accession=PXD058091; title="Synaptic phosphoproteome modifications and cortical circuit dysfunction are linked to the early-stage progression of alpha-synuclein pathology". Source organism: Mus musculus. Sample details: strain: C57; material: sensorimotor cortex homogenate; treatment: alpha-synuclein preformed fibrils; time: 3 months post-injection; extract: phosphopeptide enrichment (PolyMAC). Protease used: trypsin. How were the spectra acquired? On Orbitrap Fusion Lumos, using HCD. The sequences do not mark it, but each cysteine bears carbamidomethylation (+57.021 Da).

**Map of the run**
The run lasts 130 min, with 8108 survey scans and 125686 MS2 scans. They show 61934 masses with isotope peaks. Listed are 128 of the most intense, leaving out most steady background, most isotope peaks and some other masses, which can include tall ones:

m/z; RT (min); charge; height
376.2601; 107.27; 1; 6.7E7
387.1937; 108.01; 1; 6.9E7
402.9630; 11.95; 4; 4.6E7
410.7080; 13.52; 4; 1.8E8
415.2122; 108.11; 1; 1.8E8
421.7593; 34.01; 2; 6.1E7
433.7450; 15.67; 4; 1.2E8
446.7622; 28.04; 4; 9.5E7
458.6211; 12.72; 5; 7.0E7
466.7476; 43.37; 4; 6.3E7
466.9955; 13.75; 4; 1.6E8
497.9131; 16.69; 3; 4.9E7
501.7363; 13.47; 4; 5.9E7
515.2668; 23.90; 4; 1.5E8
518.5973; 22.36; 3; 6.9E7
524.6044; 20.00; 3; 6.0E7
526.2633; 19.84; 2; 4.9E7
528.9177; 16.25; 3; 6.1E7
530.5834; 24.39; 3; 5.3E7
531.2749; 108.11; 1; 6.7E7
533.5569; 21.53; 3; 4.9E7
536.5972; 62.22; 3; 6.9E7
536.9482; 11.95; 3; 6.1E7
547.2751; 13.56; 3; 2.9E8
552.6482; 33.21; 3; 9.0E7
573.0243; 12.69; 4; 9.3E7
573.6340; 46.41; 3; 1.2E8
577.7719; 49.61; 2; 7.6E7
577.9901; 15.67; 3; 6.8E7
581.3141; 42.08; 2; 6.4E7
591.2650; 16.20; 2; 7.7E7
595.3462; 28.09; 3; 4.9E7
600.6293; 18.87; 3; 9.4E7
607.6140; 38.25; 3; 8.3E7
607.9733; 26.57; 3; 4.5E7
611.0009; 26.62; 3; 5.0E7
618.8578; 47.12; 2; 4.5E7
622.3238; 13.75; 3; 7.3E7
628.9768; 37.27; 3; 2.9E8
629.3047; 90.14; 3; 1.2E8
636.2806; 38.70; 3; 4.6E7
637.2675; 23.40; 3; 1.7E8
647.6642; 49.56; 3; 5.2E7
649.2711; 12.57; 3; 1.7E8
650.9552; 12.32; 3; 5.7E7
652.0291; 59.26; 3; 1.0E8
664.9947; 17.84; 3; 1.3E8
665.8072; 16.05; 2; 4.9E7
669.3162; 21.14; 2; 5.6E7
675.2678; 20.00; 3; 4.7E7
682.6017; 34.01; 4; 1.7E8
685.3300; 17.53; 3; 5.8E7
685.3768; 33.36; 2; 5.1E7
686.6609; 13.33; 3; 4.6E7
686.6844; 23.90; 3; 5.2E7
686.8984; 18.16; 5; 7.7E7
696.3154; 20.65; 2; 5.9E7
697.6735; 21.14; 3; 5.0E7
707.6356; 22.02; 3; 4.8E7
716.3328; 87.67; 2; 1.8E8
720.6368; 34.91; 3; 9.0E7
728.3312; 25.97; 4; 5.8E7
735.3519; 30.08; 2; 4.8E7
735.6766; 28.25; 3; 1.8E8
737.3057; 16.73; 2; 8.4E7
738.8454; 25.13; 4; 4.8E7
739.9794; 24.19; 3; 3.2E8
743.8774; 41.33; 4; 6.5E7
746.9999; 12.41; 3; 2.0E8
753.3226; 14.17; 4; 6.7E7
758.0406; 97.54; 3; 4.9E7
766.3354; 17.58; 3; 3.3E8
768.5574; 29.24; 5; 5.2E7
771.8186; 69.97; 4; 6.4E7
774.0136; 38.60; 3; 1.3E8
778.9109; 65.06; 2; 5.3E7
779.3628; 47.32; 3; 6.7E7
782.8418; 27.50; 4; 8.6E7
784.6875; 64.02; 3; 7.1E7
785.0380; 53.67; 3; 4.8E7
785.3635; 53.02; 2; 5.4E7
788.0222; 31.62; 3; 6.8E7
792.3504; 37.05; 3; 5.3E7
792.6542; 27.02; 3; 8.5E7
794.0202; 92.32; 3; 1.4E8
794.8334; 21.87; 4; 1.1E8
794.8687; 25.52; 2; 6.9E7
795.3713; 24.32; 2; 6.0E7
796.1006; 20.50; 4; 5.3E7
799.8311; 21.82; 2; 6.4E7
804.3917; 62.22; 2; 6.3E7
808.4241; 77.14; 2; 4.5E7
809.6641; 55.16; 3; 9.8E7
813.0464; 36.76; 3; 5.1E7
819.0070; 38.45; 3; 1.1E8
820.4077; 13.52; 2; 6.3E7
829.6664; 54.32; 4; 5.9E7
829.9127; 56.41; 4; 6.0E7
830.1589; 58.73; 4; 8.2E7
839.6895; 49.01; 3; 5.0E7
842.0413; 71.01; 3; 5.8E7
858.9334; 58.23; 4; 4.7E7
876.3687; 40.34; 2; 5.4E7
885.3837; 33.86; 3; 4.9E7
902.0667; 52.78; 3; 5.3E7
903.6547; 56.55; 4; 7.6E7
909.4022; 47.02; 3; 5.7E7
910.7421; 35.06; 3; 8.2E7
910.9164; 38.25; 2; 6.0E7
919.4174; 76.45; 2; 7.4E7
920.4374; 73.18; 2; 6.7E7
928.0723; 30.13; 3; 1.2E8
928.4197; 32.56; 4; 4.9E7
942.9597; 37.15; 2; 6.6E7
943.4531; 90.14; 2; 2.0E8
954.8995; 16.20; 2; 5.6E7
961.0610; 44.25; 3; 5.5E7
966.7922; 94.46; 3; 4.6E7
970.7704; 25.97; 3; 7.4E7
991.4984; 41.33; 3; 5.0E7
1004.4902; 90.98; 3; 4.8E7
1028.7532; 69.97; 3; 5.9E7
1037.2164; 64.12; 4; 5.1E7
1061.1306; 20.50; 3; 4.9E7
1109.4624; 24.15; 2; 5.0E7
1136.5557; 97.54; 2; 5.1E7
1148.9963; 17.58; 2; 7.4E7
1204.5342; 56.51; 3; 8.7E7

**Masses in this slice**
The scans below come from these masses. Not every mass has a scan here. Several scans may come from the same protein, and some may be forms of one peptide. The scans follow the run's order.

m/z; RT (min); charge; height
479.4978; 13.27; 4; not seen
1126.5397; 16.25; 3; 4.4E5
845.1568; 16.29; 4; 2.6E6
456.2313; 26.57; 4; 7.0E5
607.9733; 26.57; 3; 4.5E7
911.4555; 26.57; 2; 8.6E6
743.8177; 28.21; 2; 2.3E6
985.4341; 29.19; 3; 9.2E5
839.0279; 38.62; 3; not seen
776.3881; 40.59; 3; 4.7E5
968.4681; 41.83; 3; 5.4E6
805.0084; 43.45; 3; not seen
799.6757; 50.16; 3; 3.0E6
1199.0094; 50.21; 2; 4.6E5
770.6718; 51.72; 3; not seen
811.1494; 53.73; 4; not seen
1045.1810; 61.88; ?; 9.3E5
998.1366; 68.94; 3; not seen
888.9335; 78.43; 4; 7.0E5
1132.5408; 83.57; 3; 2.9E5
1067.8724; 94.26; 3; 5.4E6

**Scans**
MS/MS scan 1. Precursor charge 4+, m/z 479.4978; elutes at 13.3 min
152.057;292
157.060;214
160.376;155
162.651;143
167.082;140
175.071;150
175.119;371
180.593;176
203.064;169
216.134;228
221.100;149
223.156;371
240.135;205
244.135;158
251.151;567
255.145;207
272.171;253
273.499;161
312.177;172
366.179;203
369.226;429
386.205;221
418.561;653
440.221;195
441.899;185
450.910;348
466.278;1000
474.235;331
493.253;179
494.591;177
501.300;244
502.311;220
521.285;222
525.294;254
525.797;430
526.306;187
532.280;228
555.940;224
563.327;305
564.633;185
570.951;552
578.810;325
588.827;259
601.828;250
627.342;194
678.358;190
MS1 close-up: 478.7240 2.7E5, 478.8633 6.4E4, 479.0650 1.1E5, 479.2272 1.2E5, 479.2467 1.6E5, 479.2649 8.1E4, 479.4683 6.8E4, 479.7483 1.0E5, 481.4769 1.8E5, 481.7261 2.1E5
Proposed sequence: YRTEKPSKS(+79.97)PPPPPPR picked at isotope +1
ID confidence: 0.75
Close rivals: YRTEKPS(+79.97)KSPPPPPPR picked at isotope +1 (0.20)
Localization is not certain.
Fragment ions for the first candidate: y1 (175.119), y2-NH3 (255.145), y2 (272.171), y3 (369.226), y4 (466.278), y14+++ (532.280), y5 (563.327), b10-H3PO4++ (578.810), b11-H3PO4++ (627.342), b5 (678.358)

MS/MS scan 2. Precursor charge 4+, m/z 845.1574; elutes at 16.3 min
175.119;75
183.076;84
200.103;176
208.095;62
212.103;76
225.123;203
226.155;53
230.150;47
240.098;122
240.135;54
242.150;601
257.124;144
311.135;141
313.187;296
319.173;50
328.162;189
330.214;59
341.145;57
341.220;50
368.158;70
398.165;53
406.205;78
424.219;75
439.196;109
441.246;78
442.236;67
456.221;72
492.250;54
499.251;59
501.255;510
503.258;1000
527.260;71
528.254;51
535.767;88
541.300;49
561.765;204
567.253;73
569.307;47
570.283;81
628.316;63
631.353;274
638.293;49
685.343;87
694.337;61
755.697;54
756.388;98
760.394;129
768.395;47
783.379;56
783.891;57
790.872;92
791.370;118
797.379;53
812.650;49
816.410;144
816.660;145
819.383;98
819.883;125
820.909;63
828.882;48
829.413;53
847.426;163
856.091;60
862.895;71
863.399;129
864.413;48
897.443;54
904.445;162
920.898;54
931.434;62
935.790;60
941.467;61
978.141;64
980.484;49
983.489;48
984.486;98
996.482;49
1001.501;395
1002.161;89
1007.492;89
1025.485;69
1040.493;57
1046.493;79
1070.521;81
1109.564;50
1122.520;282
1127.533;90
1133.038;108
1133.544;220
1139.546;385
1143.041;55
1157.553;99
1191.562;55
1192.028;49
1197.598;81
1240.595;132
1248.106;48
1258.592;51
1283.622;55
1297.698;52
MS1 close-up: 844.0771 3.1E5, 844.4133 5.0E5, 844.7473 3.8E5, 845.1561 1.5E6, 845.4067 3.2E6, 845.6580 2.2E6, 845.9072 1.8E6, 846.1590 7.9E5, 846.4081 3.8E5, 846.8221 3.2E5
Proposed sequence: IQAQQQATKPSKEVSGPNETSS(+79.97)PGSEKPSGSR
ID confidence: 0.95
Close rivals: none
Fragment ions: y1 (175.119), int(QA) (200.103), int(PN) (212.103), b2-NH3 (225.123), int(KP) (226.155), int(TK) (230.150), b2 (242.150), int(QQ) (257.124), b3 (313.187), y3 (319.173), int(QAQ) (328.162), int(PNE) (341.145), int(GPNE) (398.165), y4 (406.205), y8++ (424.219), b4 (441.246), int(QAQQ) (456.221), y10-H2O++ (492.250), int(PGSEK) (499.251), y10++ (501.255), y5 (503.258), y11-H3PO4++ (535.767), int(PSKEV) (541.300), b5 (569.307), y6 (631.353), y7 (760.394), b7 (768.395), y8-H2O (829.413), y8 (847.426), y9 (904.445), y18++ (920.898), y10-H2O (983.489), y10 (1001.501), y11-H3PO4 (1070.521), y12-H3PO4 (1157.553), y13-H3PO4 (1258.592)

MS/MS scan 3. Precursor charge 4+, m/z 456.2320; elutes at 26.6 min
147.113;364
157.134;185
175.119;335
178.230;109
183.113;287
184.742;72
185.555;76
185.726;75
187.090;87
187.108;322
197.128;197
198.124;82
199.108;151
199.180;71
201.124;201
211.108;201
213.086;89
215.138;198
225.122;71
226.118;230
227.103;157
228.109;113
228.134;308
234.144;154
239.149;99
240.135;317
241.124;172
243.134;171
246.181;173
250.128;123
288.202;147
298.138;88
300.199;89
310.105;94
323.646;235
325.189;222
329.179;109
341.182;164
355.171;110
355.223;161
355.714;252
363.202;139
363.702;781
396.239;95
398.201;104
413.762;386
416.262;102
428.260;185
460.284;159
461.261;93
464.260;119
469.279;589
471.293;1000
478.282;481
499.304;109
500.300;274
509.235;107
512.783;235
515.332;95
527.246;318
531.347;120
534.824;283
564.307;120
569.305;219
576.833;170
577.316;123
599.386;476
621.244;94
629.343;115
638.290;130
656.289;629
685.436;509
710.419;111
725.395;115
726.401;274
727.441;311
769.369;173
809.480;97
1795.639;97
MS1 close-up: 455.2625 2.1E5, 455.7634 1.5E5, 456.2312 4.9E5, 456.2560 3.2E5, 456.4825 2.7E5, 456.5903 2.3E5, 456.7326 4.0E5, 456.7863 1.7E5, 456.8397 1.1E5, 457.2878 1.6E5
Proposed sequence: KAES(+79.97)EELEVQKPQVK
ID confidence: 0.99
Close rivals: none
Fragment ions: y1 (147.113), b2-NH3 (183.113), y2 (246.181), y5++ (300.199), int(PQV) (325.189), b3 (329.179), y6-NH3++ (355.714), b4-H3PO4 (398.201), y7++ (413.762), y8-H2O++ (469.279), y4 (471.293), y8++ (478.282), b5-H3PO4 (527.246), y9++ (534.824), y5 (599.386), b6-H3PO4 (656.289), y6-NH3 (710.419), y6 (727.441), b7-H3PO4 (769.369), y7-NH3 (809.480)

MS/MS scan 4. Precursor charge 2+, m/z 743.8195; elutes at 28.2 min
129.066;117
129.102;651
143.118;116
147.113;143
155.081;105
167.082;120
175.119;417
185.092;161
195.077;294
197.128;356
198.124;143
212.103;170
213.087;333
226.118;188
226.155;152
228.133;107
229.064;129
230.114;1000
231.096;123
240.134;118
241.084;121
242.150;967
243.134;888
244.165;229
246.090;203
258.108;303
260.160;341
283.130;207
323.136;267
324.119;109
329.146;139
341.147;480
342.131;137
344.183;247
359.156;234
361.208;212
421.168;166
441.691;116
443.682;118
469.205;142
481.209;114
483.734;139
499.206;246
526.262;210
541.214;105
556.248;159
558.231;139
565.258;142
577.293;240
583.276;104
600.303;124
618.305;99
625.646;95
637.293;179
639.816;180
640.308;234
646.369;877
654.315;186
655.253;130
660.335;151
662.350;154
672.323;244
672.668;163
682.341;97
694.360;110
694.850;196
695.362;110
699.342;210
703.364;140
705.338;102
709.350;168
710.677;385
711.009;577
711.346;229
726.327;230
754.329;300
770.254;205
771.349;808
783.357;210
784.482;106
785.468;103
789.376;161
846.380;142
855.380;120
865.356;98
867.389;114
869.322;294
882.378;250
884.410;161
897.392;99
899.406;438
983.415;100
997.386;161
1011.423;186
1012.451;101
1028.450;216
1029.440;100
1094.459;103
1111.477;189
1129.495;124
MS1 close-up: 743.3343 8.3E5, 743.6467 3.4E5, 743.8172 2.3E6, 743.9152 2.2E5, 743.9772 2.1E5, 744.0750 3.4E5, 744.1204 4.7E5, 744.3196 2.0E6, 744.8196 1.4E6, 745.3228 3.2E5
Proposed sequence: MNS(+79.97)KDNVQETQI
ID confidence: 0.99
Close rivals: none
Fragment ions: b2-NH3 (229.064), y2-H2O (242.150), y2-NH3 (243.134), b2 (246.090), y2 (260.160), int(DNV) (329.146), int(QET-H2O) (341.147), y3-NH3 (344.183), int(QET) (359.156), y3 (361.208), b5-H3PO4 (558.231), y5-H2O (600.303), y5 (618.305), b6 (770.254), b7-H3PO4 (771.349), b7 (869.322), b8-H3PO4 (899.406), b8 (997.386), b9-H3PO4 (1028.450), b10-H3PO4 (1129.495)

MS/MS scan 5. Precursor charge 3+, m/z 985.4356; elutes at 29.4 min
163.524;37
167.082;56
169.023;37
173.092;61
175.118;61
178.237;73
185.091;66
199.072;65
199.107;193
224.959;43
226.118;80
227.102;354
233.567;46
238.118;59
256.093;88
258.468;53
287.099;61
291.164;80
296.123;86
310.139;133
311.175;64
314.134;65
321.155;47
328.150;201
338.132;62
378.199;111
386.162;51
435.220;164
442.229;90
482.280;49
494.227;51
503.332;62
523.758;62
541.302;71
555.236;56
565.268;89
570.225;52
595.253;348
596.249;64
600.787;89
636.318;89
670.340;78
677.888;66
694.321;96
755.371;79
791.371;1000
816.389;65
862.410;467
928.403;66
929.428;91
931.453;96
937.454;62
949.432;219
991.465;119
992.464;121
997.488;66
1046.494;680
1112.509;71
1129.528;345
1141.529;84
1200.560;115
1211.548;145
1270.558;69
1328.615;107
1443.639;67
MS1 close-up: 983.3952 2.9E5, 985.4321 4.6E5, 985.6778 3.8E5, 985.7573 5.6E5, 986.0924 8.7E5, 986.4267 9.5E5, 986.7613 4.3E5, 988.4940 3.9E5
Proposed sequence: GSEPETPSEKVEGSNGAAT(+79.97)PSAPVCGSGSK
ID confidence: 0.98
Close rivals: none
Fragment ions: int(PS-H2O) (167.082), int(PS) (185.091), int(TP) (199.107), int(EP) (227.102), b3-H2O (256.093), y3 (291.164), int(SEP-H2O) (296.123), int(PET-H2O) (310.139), int(SEP) (314.134), int(PET) (328.150), y4 (378.199), y5 (435.220), int(PSEK) (442.229), y11++ (523.758), int(PSEKV) (541.302), y12-H3PO4++ (565.268), y6 (595.253), y13-H3PO4++ (600.787), y14-H3PO4++ (636.318), int(PSEKVE) (670.340), y7 (694.321), y8 (791.371), y9 (862.410), y10 (949.432), y11 (1046.494), y12-H3PO4 (1129.528), b11 (1141.529), y13-H3PO4 (1200.560), b25-H3PO4++ (1211.548), b12 (1270.558), y15-H3PO4 (1328.615)

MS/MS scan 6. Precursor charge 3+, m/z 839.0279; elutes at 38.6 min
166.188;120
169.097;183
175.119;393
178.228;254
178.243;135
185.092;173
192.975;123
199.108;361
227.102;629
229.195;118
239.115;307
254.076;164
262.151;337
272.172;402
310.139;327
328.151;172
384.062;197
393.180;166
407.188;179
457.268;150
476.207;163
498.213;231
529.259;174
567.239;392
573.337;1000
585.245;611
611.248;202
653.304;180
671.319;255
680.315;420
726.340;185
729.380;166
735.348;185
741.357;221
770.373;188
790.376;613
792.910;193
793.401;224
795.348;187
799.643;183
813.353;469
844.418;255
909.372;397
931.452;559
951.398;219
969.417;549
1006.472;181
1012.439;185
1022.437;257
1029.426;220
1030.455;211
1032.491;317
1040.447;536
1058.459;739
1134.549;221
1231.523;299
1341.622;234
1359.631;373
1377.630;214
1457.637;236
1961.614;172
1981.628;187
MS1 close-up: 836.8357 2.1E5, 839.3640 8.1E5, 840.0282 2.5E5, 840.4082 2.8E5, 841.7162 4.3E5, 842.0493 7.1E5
Proposed sequence: HTGMASIDSSAPETTSDSS(+79.97)PTLSR
ID confidence: 0.75
Close rivals: HTGMASIDSSAPETTSDS(+79.97)SPTLSR (0.20)
Localization is not certain.
Fragment ions for the first candidate: int(AP) (169.097), y1 (175.119), int(PT) (199.108), int(PE) (227.102), b2 (239.115), y2 (262.151), int(PET-H2O) (310.139), int(PET) (328.151), b5 (498.213), b6-H2O (567.239), y5 (573.337), b6 (585.245), b7-H2O (680.315), b8-H2O (795.348), b8 (813.353), y8-H3PO4 (844.418), y17++ (909.372), y9-H3PO4 (931.452), b10-H2O (969.417), y9 (1029.426), y10-H3PO4 (1032.491), b11-H2O (1040.447), b11 (1058.459), y11 (1231.523), y13-H3PO4 (1359.631)

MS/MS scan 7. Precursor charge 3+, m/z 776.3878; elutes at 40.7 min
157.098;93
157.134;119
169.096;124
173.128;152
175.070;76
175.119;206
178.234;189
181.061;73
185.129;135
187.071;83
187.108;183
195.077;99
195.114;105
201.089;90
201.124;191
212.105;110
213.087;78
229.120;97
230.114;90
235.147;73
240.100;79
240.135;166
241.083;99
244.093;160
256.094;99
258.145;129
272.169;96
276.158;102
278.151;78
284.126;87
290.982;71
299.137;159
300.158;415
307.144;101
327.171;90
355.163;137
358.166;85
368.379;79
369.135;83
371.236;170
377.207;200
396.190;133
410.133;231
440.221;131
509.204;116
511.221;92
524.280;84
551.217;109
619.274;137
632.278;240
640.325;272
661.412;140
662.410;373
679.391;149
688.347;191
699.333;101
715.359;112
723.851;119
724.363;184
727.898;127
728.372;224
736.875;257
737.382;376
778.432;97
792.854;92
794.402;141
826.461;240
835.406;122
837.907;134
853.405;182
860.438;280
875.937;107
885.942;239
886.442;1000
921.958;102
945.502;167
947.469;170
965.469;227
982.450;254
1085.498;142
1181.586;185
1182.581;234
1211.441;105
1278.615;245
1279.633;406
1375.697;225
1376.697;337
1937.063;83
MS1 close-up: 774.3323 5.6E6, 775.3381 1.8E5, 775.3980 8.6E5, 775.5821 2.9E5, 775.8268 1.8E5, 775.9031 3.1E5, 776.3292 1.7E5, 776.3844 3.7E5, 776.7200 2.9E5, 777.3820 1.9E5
Proposed sequence: LADVSAPSGGPPPPHSPYSGPPSR
ID confidence: 0.90
Close rivals: none
Fragment ions: a2 (157.134), y1 (175.119), b2 (185.129), b3 (300.158), y13++ (688.347), y14-NH3++ (728.372), y14++ (736.875), y14++ iso1 (737.382), y8 (860.438), y18++ (885.942), y9 (947.469), y11 (1181.586), y11 iso1 (1182.581), y12 (1278.615), y13 (1375.697), y13 iso1 (1376.697)

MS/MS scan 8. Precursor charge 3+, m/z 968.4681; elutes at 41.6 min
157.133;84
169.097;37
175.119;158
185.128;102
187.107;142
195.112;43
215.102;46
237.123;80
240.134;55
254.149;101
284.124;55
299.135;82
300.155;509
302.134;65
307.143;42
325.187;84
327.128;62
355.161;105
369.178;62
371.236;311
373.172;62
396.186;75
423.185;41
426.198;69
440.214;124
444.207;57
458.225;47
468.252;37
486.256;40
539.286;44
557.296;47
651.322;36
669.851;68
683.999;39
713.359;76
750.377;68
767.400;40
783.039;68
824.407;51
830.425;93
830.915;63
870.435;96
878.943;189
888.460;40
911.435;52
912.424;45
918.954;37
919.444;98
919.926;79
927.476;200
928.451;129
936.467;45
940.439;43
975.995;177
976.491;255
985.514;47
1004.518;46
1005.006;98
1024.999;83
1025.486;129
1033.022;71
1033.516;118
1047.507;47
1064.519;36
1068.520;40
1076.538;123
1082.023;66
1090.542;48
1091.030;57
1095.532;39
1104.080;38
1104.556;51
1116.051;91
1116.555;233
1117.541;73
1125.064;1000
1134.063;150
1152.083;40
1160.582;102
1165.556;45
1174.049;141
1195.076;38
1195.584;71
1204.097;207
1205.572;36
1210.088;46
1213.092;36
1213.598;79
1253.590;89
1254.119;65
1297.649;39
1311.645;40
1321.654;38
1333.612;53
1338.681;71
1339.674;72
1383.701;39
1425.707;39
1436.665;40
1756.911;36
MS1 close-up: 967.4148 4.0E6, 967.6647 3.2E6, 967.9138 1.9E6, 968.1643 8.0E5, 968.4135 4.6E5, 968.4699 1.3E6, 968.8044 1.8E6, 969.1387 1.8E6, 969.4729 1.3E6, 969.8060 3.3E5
Relative to scan 7, this peptide measures about 576.24 Da heavier. Shared peaks include that scan's b2, b3 and y1. Shifted by that mass, divided by the ion's charge: scan 7's y8 to 1436.665 (y13 here), y14++ to 1024.999 (y19++ here), y18++ to 1174.049 (y23++ here).
Proposed sequence: LADVSAPSGGPPPPHSPYSGPPSRGS(+79.97)PVR
ID confidence: 0.70
Close rivals: LADVSAPSGGPPPPHSPYSGPPS(+79.97)RGSPVR (0.10); LADVSAPSGGPPPPHSPYS(+79.97)GPPSRGSPVR (0.10)
Localization is not certain.
Fragment ions for the first candidate: a2 (157.133), int(AP) (169.097), y1 (175.119), b2 (185.128), int(VS) (187.107), int(PP) (195.112), int(DV) (215.102), int(DVS-H2O) (284.124), int(PSGG) (299.135), b3 (300.155), int(DVS) (302.134), y3 (371.236), int(ADVS) (373.172), int(PSGGP) (396.186), b5-H2O (468.252), b5 (486.256), b6-H2O (539.286), b6 (557.296), y13-H3PO4++ (669.851), y14-H3PO4++ (713.359), y16-H3PO4++ (830.425), y17-H3PO4++ (878.943), y18-H3PO4++ (927.476), b20++ (936.467), y19-H3PO4++ (975.995), y19-H3PO4++ iso1 (976.491), y20-H3PO4++ (1004.518), y19++ (1024.999), y21-H3PO4++ (1033.022), b22++ (1033.516), y22-H3PO4++ (1076.538), y21++ (1082.023), y23-H3PO4++ (1125.064), y24-H3PO4++ (1160.582), y23-NH3++ (1165.556), y23++ (1174.049), y25-H3PO4++ (1204.097), y13-H3PO4 (1338.681), y13-H3PO4 iso1 (1339.674), y14-H3PO4 (1425.707), y13 (1436.665), y17-H3PO4 (1756.911)

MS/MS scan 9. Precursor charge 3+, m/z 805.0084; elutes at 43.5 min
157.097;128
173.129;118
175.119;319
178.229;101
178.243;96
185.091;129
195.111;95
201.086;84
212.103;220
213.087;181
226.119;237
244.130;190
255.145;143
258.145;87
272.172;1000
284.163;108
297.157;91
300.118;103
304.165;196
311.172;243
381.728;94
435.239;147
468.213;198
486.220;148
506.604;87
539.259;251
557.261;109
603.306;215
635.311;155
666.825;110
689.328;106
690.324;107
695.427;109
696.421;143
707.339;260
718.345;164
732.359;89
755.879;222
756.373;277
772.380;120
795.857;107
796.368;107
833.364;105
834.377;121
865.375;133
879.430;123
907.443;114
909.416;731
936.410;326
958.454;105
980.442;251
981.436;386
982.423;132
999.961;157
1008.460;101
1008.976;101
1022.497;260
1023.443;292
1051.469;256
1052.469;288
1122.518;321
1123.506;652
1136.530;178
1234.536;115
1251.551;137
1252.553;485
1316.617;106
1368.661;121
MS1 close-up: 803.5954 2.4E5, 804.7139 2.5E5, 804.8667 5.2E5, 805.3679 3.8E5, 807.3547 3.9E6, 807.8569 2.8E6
Proposed sequence: SPDPERSS(+79.97)PPM(+15.99)LSADDAEYPR
ID confidence: 0.85
Close rivals: SPDPERS(+79.97)SPPM(+15.99)LSADDAEYPR (0.10)
Localization is not certain.
Fragment ions for the first candidate: a2 (157.097), y1 (175.119), b2 (185.091), y2-NH3 (255.145), y2 (272.172), b3 (300.118), y3 (435.239), b9-H3PO4++ (468.213), y5 (635.311), b13-H3PO4++ (690.324), y7 (865.375), y8 (936.410), y18-H3PO4++ (1008.460), y9 (1023.443), y10 (1136.530), y12-CH4SO (1316.617)

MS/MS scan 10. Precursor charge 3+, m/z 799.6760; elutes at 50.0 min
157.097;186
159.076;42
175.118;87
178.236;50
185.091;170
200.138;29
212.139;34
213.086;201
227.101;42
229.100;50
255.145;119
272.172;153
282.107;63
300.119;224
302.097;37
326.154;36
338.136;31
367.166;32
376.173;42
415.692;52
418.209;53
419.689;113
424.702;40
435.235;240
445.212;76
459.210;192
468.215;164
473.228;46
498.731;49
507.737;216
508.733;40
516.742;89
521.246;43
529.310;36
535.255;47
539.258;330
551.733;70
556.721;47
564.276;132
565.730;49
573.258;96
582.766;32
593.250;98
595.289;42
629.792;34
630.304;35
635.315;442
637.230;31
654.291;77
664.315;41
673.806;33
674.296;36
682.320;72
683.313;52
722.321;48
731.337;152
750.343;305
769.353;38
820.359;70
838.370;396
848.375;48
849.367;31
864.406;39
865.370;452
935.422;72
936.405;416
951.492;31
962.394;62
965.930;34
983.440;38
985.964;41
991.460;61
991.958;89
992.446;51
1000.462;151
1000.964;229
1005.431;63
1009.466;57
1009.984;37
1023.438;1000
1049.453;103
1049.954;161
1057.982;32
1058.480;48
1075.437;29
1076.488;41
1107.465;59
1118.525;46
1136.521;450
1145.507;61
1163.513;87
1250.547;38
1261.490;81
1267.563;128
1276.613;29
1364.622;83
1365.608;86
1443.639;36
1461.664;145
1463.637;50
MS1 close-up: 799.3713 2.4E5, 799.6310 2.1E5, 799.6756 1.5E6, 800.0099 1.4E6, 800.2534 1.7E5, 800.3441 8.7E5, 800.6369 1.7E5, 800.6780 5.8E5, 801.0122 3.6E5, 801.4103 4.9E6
Against scan 9, the neutral mass is about 16.00 Da lighter. Recurring here: scan 9's y1, y2, y3, y5, y7, y8, y9 and y10.
Proposed sequence: SPDPERSS(+79.97)PPMLSADDAEYPR
ID confidence: 0.90
Close rivals: SPDPERS(+79.97)SPPMLSADDAEYPR (0.05)
Localization is not certain.
Fragment ions for the first candidate: a2 (157.097), int(SA) (159.076), y1 (175.118), b2 (185.091), int(PD) (213.086), int(PE) (227.101), int(PM) (229.100), y2-NH3 (255.145), y2 (272.172), b3-H2O (282.107), b3 (300.119), int(ADD) (302.097), int(PPM) (326.154), b7-H2O++ (376.173), y3-NH3 (418.209), b8-H3PO4++ (419.689), y3 (435.235), b9-H3PO4++ (468.215), b10-H3PO4++ (516.742), b10-H2O++ (556.721), y4 (564.276), b10++ (565.730), y5 (635.315), int(PERSS(+79.97)) (637.230), y12-H2O++ (673.806), y12-NH3++ (674.296), b6 (682.320), y13++ (731.337), y6 (750.343), b7 (769.353), b8-H3PO4 (838.370), y7 (865.370), b9-H3PO4 (935.422), y8 (936.405), y18-H3PO4++ (1000.462), y18-H3PO4++ iso1 (1000.964), y9-H2O (1005.431), y9 (1023.438), y18++ (1049.453), y18++ iso1 (1049.954), y19-H3PO4++ (1057.982), y19-H3PO4++ iso1 (1058.480), y10 (1136.521), b11-H3PO4 (1163.513), y11-NH3 (1250.547), b11 (1261.490), y11 (1267.563), y12 (1364.622), y13 (1461.664)

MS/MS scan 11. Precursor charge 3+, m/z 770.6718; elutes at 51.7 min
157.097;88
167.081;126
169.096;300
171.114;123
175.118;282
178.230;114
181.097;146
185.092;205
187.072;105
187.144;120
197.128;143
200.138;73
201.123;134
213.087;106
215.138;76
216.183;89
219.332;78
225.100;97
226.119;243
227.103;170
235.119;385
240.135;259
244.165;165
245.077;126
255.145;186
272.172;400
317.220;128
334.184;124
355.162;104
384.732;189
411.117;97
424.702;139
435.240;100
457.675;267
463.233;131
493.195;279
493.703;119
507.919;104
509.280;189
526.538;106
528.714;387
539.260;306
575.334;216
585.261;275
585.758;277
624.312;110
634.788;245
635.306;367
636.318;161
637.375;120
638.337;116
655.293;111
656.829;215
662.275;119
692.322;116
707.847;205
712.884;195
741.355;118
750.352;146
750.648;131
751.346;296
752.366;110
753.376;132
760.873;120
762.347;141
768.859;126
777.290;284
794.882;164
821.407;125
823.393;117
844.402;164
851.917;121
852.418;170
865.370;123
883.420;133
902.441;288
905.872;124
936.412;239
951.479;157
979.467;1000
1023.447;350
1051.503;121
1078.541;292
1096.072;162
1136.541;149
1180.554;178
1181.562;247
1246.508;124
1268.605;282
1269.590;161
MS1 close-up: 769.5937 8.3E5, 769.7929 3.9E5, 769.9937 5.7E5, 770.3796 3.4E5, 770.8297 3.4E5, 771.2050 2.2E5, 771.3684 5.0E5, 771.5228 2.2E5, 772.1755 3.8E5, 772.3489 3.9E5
Relative to scan 10, the neutral mass is about 87.01 Da lighter. Recurring here: that scan's y2, y3, y5, y6, y7, y8, y9 and y10.
Proposed sequence: PDPERSS(+79.97)PPMLSADDAEYPR
ID confidence: 0.75
Close rivals: PDPERS(+79.97)SPPMLSADDAEYPR (0.10)
Localization is not certain.
Fragment ions for the first candidate: y1 (175.118), a2 (185.092), b2 (213.087), y2-NH3 (255.145), y2 (272.172), b8-H3PO4++ (424.702), y3 (435.240), y5 (635.306), y6 (750.352), b7-H3PO4 (751.346), y7 (865.370), y8 (936.412), y9 (1023.447), y10 (1136.541)

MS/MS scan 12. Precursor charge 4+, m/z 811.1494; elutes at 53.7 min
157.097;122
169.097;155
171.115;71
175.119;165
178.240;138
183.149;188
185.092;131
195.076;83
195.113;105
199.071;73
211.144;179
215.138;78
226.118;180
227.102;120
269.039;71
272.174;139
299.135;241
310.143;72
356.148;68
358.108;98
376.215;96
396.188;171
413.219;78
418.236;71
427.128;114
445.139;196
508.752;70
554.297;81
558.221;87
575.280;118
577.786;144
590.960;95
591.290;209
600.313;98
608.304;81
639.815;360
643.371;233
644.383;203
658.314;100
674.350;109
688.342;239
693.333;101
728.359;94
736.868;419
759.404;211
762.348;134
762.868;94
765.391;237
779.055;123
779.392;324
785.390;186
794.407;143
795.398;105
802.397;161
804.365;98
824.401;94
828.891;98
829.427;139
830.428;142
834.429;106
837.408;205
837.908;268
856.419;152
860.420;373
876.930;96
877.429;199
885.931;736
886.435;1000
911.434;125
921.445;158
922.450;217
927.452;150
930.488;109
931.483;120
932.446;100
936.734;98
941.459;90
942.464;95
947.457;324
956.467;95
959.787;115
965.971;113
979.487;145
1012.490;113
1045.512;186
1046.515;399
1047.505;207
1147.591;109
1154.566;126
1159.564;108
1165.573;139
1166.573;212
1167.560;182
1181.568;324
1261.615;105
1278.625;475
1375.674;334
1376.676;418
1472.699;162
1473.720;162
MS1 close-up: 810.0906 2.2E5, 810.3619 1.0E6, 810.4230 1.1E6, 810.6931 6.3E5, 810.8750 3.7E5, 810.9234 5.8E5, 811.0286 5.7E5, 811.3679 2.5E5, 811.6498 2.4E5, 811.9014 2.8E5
Relative to scan 7, this peptide measures about 914.43 Da heavier. The peaks in common include that scan's y8, y9, y11, y12, y13, y13++, y14++ and y18++.
Proposed sequence: LPPSS(+79.97)PQKLADVSAPSGGPPPPHSPYSGPPSR
ID confidence: 0.60
Close rivals: LPPS(+79.97)SPQKLADVSAPSGGPPPPHSPYSGPPSR (0.15); LPPSSPQKLADVS(+79.97)APSGGPPPPHSPYSGPPSR (0.15)
Localization is not certain.
Fragment ions for the first candidate: y1 (175.119), a2 (183.149), b2 (211.144), int(PSGG) (299.135), int(PSGGP) (396.188), y18+++ (590.960), y11++ (591.290), y6 (600.313), y12++ (639.815), y13++ (688.342), y14-NH3++ (728.359), y14++ (736.868), y17-NH3++ (828.891), y17++ (837.408), y17++ iso1 (837.908), y8 (860.420), y18++ (885.931), y18++ iso1 (886.435), y19++ (921.445), y9 (947.457), y11 (1181.568), y12 (1278.625), y13 (1375.674), y13 iso1 (1376.676)

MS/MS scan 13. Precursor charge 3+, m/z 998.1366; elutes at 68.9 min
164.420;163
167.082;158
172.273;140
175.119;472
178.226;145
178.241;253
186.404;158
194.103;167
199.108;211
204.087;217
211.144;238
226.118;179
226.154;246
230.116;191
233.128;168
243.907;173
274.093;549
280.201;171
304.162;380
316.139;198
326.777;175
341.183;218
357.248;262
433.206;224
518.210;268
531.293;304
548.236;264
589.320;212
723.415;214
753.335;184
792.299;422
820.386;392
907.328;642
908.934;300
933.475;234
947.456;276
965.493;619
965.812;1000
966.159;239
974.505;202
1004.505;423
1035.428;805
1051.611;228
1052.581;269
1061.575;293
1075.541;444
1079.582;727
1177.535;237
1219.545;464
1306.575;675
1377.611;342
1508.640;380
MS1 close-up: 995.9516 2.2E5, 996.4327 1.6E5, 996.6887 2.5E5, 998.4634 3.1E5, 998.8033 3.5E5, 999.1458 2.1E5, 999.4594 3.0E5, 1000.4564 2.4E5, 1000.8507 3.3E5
Proposed sequence: AVS(+79.97)EVVRPASTPPIMASAIKDEDDEER
ID confidence: 0.95
Close rivals: none
Fragment ions: y1 (175.119), int(TP) (199.108), int(PI) (211.144), y2 (304.162), y3 (433.206), y8++ (518.210), y4 (548.236), b7-H3PO4 (723.415), y6 (792.299), y7 (907.328), y8 (1035.428), b11-H3PO4 (1079.582), y10 (1219.545), y11 (1306.575), y12 (1377.611), y13 (1508.640)

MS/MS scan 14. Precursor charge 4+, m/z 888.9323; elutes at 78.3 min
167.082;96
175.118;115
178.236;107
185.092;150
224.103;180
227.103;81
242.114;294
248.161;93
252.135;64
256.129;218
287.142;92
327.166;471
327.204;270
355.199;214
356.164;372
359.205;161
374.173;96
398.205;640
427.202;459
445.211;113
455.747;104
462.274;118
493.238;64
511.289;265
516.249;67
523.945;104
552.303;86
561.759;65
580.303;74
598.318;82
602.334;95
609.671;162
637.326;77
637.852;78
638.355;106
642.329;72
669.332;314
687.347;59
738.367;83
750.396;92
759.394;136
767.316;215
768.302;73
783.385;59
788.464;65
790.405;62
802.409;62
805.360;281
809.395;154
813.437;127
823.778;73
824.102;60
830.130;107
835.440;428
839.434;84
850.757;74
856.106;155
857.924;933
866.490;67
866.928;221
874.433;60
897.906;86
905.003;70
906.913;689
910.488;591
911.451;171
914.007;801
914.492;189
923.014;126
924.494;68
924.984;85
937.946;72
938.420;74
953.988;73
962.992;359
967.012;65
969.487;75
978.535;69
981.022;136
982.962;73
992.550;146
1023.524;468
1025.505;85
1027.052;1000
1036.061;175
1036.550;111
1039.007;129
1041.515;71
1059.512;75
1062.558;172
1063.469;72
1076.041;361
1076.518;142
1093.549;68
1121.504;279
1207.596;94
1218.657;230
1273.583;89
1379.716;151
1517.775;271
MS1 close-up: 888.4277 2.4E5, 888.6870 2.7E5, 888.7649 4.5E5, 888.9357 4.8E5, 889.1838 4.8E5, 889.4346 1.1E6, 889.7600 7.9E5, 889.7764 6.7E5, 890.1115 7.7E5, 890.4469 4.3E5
Proposed sequence: RLNNLSPASHLASSS(+79.97)PPPGLPSGLPSGLPSGS(+79.97)PSR picked at isotope +1
ID confidence: 0.30
Close rivals: RLNNLSPASHLAS(+79.97)SSPPPGLPSGLPSGLPSGS(+79.97)PSR picked at isotope +1 (0.15); RLNNLSPASHLASS(+79.97)SPPPGLPSGLPSGLPSGS(+79.97)PSR picked at isotope +1 (0.10); RLNNLSPASHLASSS(+79.97)PPPGLPSGLPSGLPS(+79.97)GSPSR picked at isotope +1 (0.10)
Localization is not certain.
Fragment ions for the first candidate: y1 (175.118), y3 (359.205), b11++ (602.334), b12++ (637.852), b12++ iso1 (638.355), y7-H3PO4 (669.332), b15-H3PO4++ (759.394), y7 (767.316), y9-H3PO4 (839.434), b8 (866.490), y19-H2O++ (911.451), y11-H3PO4 (1023.524), b20++ (1039.007), y11 (1121.504), b24-NH3++ (1207.596), y13-H2O (1273.583), b15-H3PO4 (1517.775)

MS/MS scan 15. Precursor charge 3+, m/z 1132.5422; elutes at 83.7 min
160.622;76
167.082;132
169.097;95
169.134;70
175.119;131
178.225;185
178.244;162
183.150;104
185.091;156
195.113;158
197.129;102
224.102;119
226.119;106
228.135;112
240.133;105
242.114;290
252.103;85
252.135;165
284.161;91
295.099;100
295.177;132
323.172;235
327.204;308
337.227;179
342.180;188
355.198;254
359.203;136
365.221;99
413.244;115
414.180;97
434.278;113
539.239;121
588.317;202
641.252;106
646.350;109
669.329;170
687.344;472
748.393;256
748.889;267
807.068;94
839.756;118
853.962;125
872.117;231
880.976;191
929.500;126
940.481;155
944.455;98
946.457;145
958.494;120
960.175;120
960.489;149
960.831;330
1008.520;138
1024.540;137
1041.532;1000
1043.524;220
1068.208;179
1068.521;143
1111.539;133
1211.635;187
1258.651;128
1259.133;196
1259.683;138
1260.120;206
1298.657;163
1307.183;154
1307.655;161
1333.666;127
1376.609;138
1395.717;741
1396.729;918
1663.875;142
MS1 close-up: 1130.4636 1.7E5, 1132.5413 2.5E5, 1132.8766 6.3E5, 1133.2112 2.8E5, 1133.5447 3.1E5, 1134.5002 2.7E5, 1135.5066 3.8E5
Proposed sequence: LNNLS(+79.97)PASHLASSS(+79.97)PPPGLPSGLPSGLPSGSPSR
ID confidence: 0.45
Close rivals: LNNLS(+79.97)PASHLAS(+79.97)SSPPPGLPSGLPSGLPSGSPSR (0.15); LNNLS(+79.97)PASHLASS(+79.97)SPPPGLPSGLPSGLPSGSPSR (0.10); LNNLS(+79.97)PAS(+79.97)HLASSSPPPGLPSGLPSGLPSGSPSR (0.05)
Localization is not certain.
Fragment ions for the first candidate: y1 (175.119), int(PSG-H2O) (224.102), b2 (228.135), int(PSG) (242.114), y5++ (252.135), b3 (342.180), int(GLPS) (355.198), y3 (359.203), int(PPGL) (365.221), y7-H2O (669.329), y7 (687.344), y11 (1041.532), y13 (1211.635), y26++ (1260.120), y14 (1298.657), y15 (1395.717), y15 iso1 (1396.729)

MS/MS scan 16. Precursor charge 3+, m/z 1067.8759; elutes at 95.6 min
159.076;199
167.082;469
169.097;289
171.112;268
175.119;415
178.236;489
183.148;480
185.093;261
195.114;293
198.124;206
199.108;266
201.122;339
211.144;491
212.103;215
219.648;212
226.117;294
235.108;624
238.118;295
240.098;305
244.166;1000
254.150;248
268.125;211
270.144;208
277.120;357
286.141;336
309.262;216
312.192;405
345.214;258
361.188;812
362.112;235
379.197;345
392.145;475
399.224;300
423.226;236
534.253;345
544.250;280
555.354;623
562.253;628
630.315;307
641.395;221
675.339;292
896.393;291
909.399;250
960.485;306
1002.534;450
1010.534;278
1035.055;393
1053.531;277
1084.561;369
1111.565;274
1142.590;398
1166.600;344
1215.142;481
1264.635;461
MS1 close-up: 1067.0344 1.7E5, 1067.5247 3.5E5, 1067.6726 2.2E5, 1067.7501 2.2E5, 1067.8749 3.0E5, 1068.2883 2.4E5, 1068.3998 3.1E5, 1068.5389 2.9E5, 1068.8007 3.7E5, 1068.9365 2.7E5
Proposed sequence: GLDFEIPPPSPPLNLHELSGPAEGT(+79.97)PLTPK picked at isotope +1
ID confidence: 0.35
Close rivals: GLDFEIPPPSPPLNLHELS(+79.97)GPAEGTPLTPK picked at isotope +1 (0.35); GLDFEIPPPSPPLN(+0.98)LHELS(+79.97)GPAEGTPLTPK (0.10)
Fragment ions for the first candidate: b2 (171.112), int(GPA) (226.117), y2 (244.166), b3 (286.141), int(PLT) (312.192), y3 (345.214), int(PPPS) (379.197), int(DFE) (392.145), y5 (555.354), b5 (562.253), b6 (675.339), b10 (1053.531), y22++ (1166.600)

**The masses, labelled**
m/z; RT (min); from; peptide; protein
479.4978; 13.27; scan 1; YRTEKPSKS(+79.97)PPPPPPR picked at isotope +1 (site uncertain); Srcin1
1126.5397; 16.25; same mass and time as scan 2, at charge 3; IQAQQQATKPSKEVSGPNETSS(+79.97)PGSEKPSGSR; Srcin1
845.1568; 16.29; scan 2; IQAQQQATKPSKEVSGPNETSS(+79.97)PGSEKPSGSR; Srcin1
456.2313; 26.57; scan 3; KAES(+79.97)EELEVQKPQVK; Srcin1
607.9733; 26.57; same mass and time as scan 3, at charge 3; KAES(+79.97)EELEVQKPQVK; Srcin1
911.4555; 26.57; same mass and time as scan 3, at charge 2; KAES(+79.97)EELEVQKPQVK; Srcin1
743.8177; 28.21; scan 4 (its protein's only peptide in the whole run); MNS(+79.97)KDNVQETQI; Lrrc4c (rests on one peptide)
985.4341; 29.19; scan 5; GSEPETPSEKVEGSNGAAT(+79.97)PSAPVCGSGSK; Srcin1
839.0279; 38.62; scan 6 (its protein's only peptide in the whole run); HTGMASIDSSAPETTSDSS(+79.97)PTLSR (site uncertain); Zswim8 (rests on one peptide)
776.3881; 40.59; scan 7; LADVSAPSGGPPPPHSPYSGPPSR; Srcin1
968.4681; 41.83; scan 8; LADVSAPSGGPPPPHSPYSGPPSRGS(+79.97)PVR (site uncertain); Srcin1
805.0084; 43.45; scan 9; SPDPERSS(+79.97)PPM(+15.99)LSADDAEYPR (site uncertain); a variant or close relative of Srcin1
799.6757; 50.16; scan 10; SPDPERSS(+79.97)PPMLSADDAEYPR (site uncertain); a variant or close relative of Srcin1
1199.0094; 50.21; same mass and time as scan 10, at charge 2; SPDPERSS(+79.97)PPMLSADDAEYPR (site uncertain); a variant or close relative of Srcin1
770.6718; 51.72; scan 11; PDPERSS(+79.97)PPMLSADDAEYPR (site uncertain); Srcin1
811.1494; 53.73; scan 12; LPPSS(+79.97)PQKLADVSAPSGGPPPPHSPYSGPPSR (site uncertain); Srcin1
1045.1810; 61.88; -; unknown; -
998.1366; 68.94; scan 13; AVS(+79.97)EVVRPASTPPIMASAIKDEDDEER; Srcin1
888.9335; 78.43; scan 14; RLNNLSPASHLASSS(+79.97)PPPGLPSGLPSGLPSGS(+79.97)PSR picked at isotope +1 (only a guess); Srcin1, if the peptide is right
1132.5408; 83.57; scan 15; LNNLS(+79.97)PASHLASSS(+79.97)PPPGLPSGLPSGLPSGSPSR (only a guess); Srcin1, if the peptide is right
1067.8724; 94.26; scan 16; GLDFEIPPPSPPLNLHELSGPAEGT(+79.97)PLTPK picked at isotope +1 (modification uncertain); Srcin1

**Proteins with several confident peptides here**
- Scans 1, 2, 3, 5, 7, 8, 9, 10, 11, 12, 13 and 16: 11 peptides of SRC kinase signaling inhibitor 1 (Srcin1, Q9QWI6) or of its close relatives. Scans 14 and 15 may belong here too.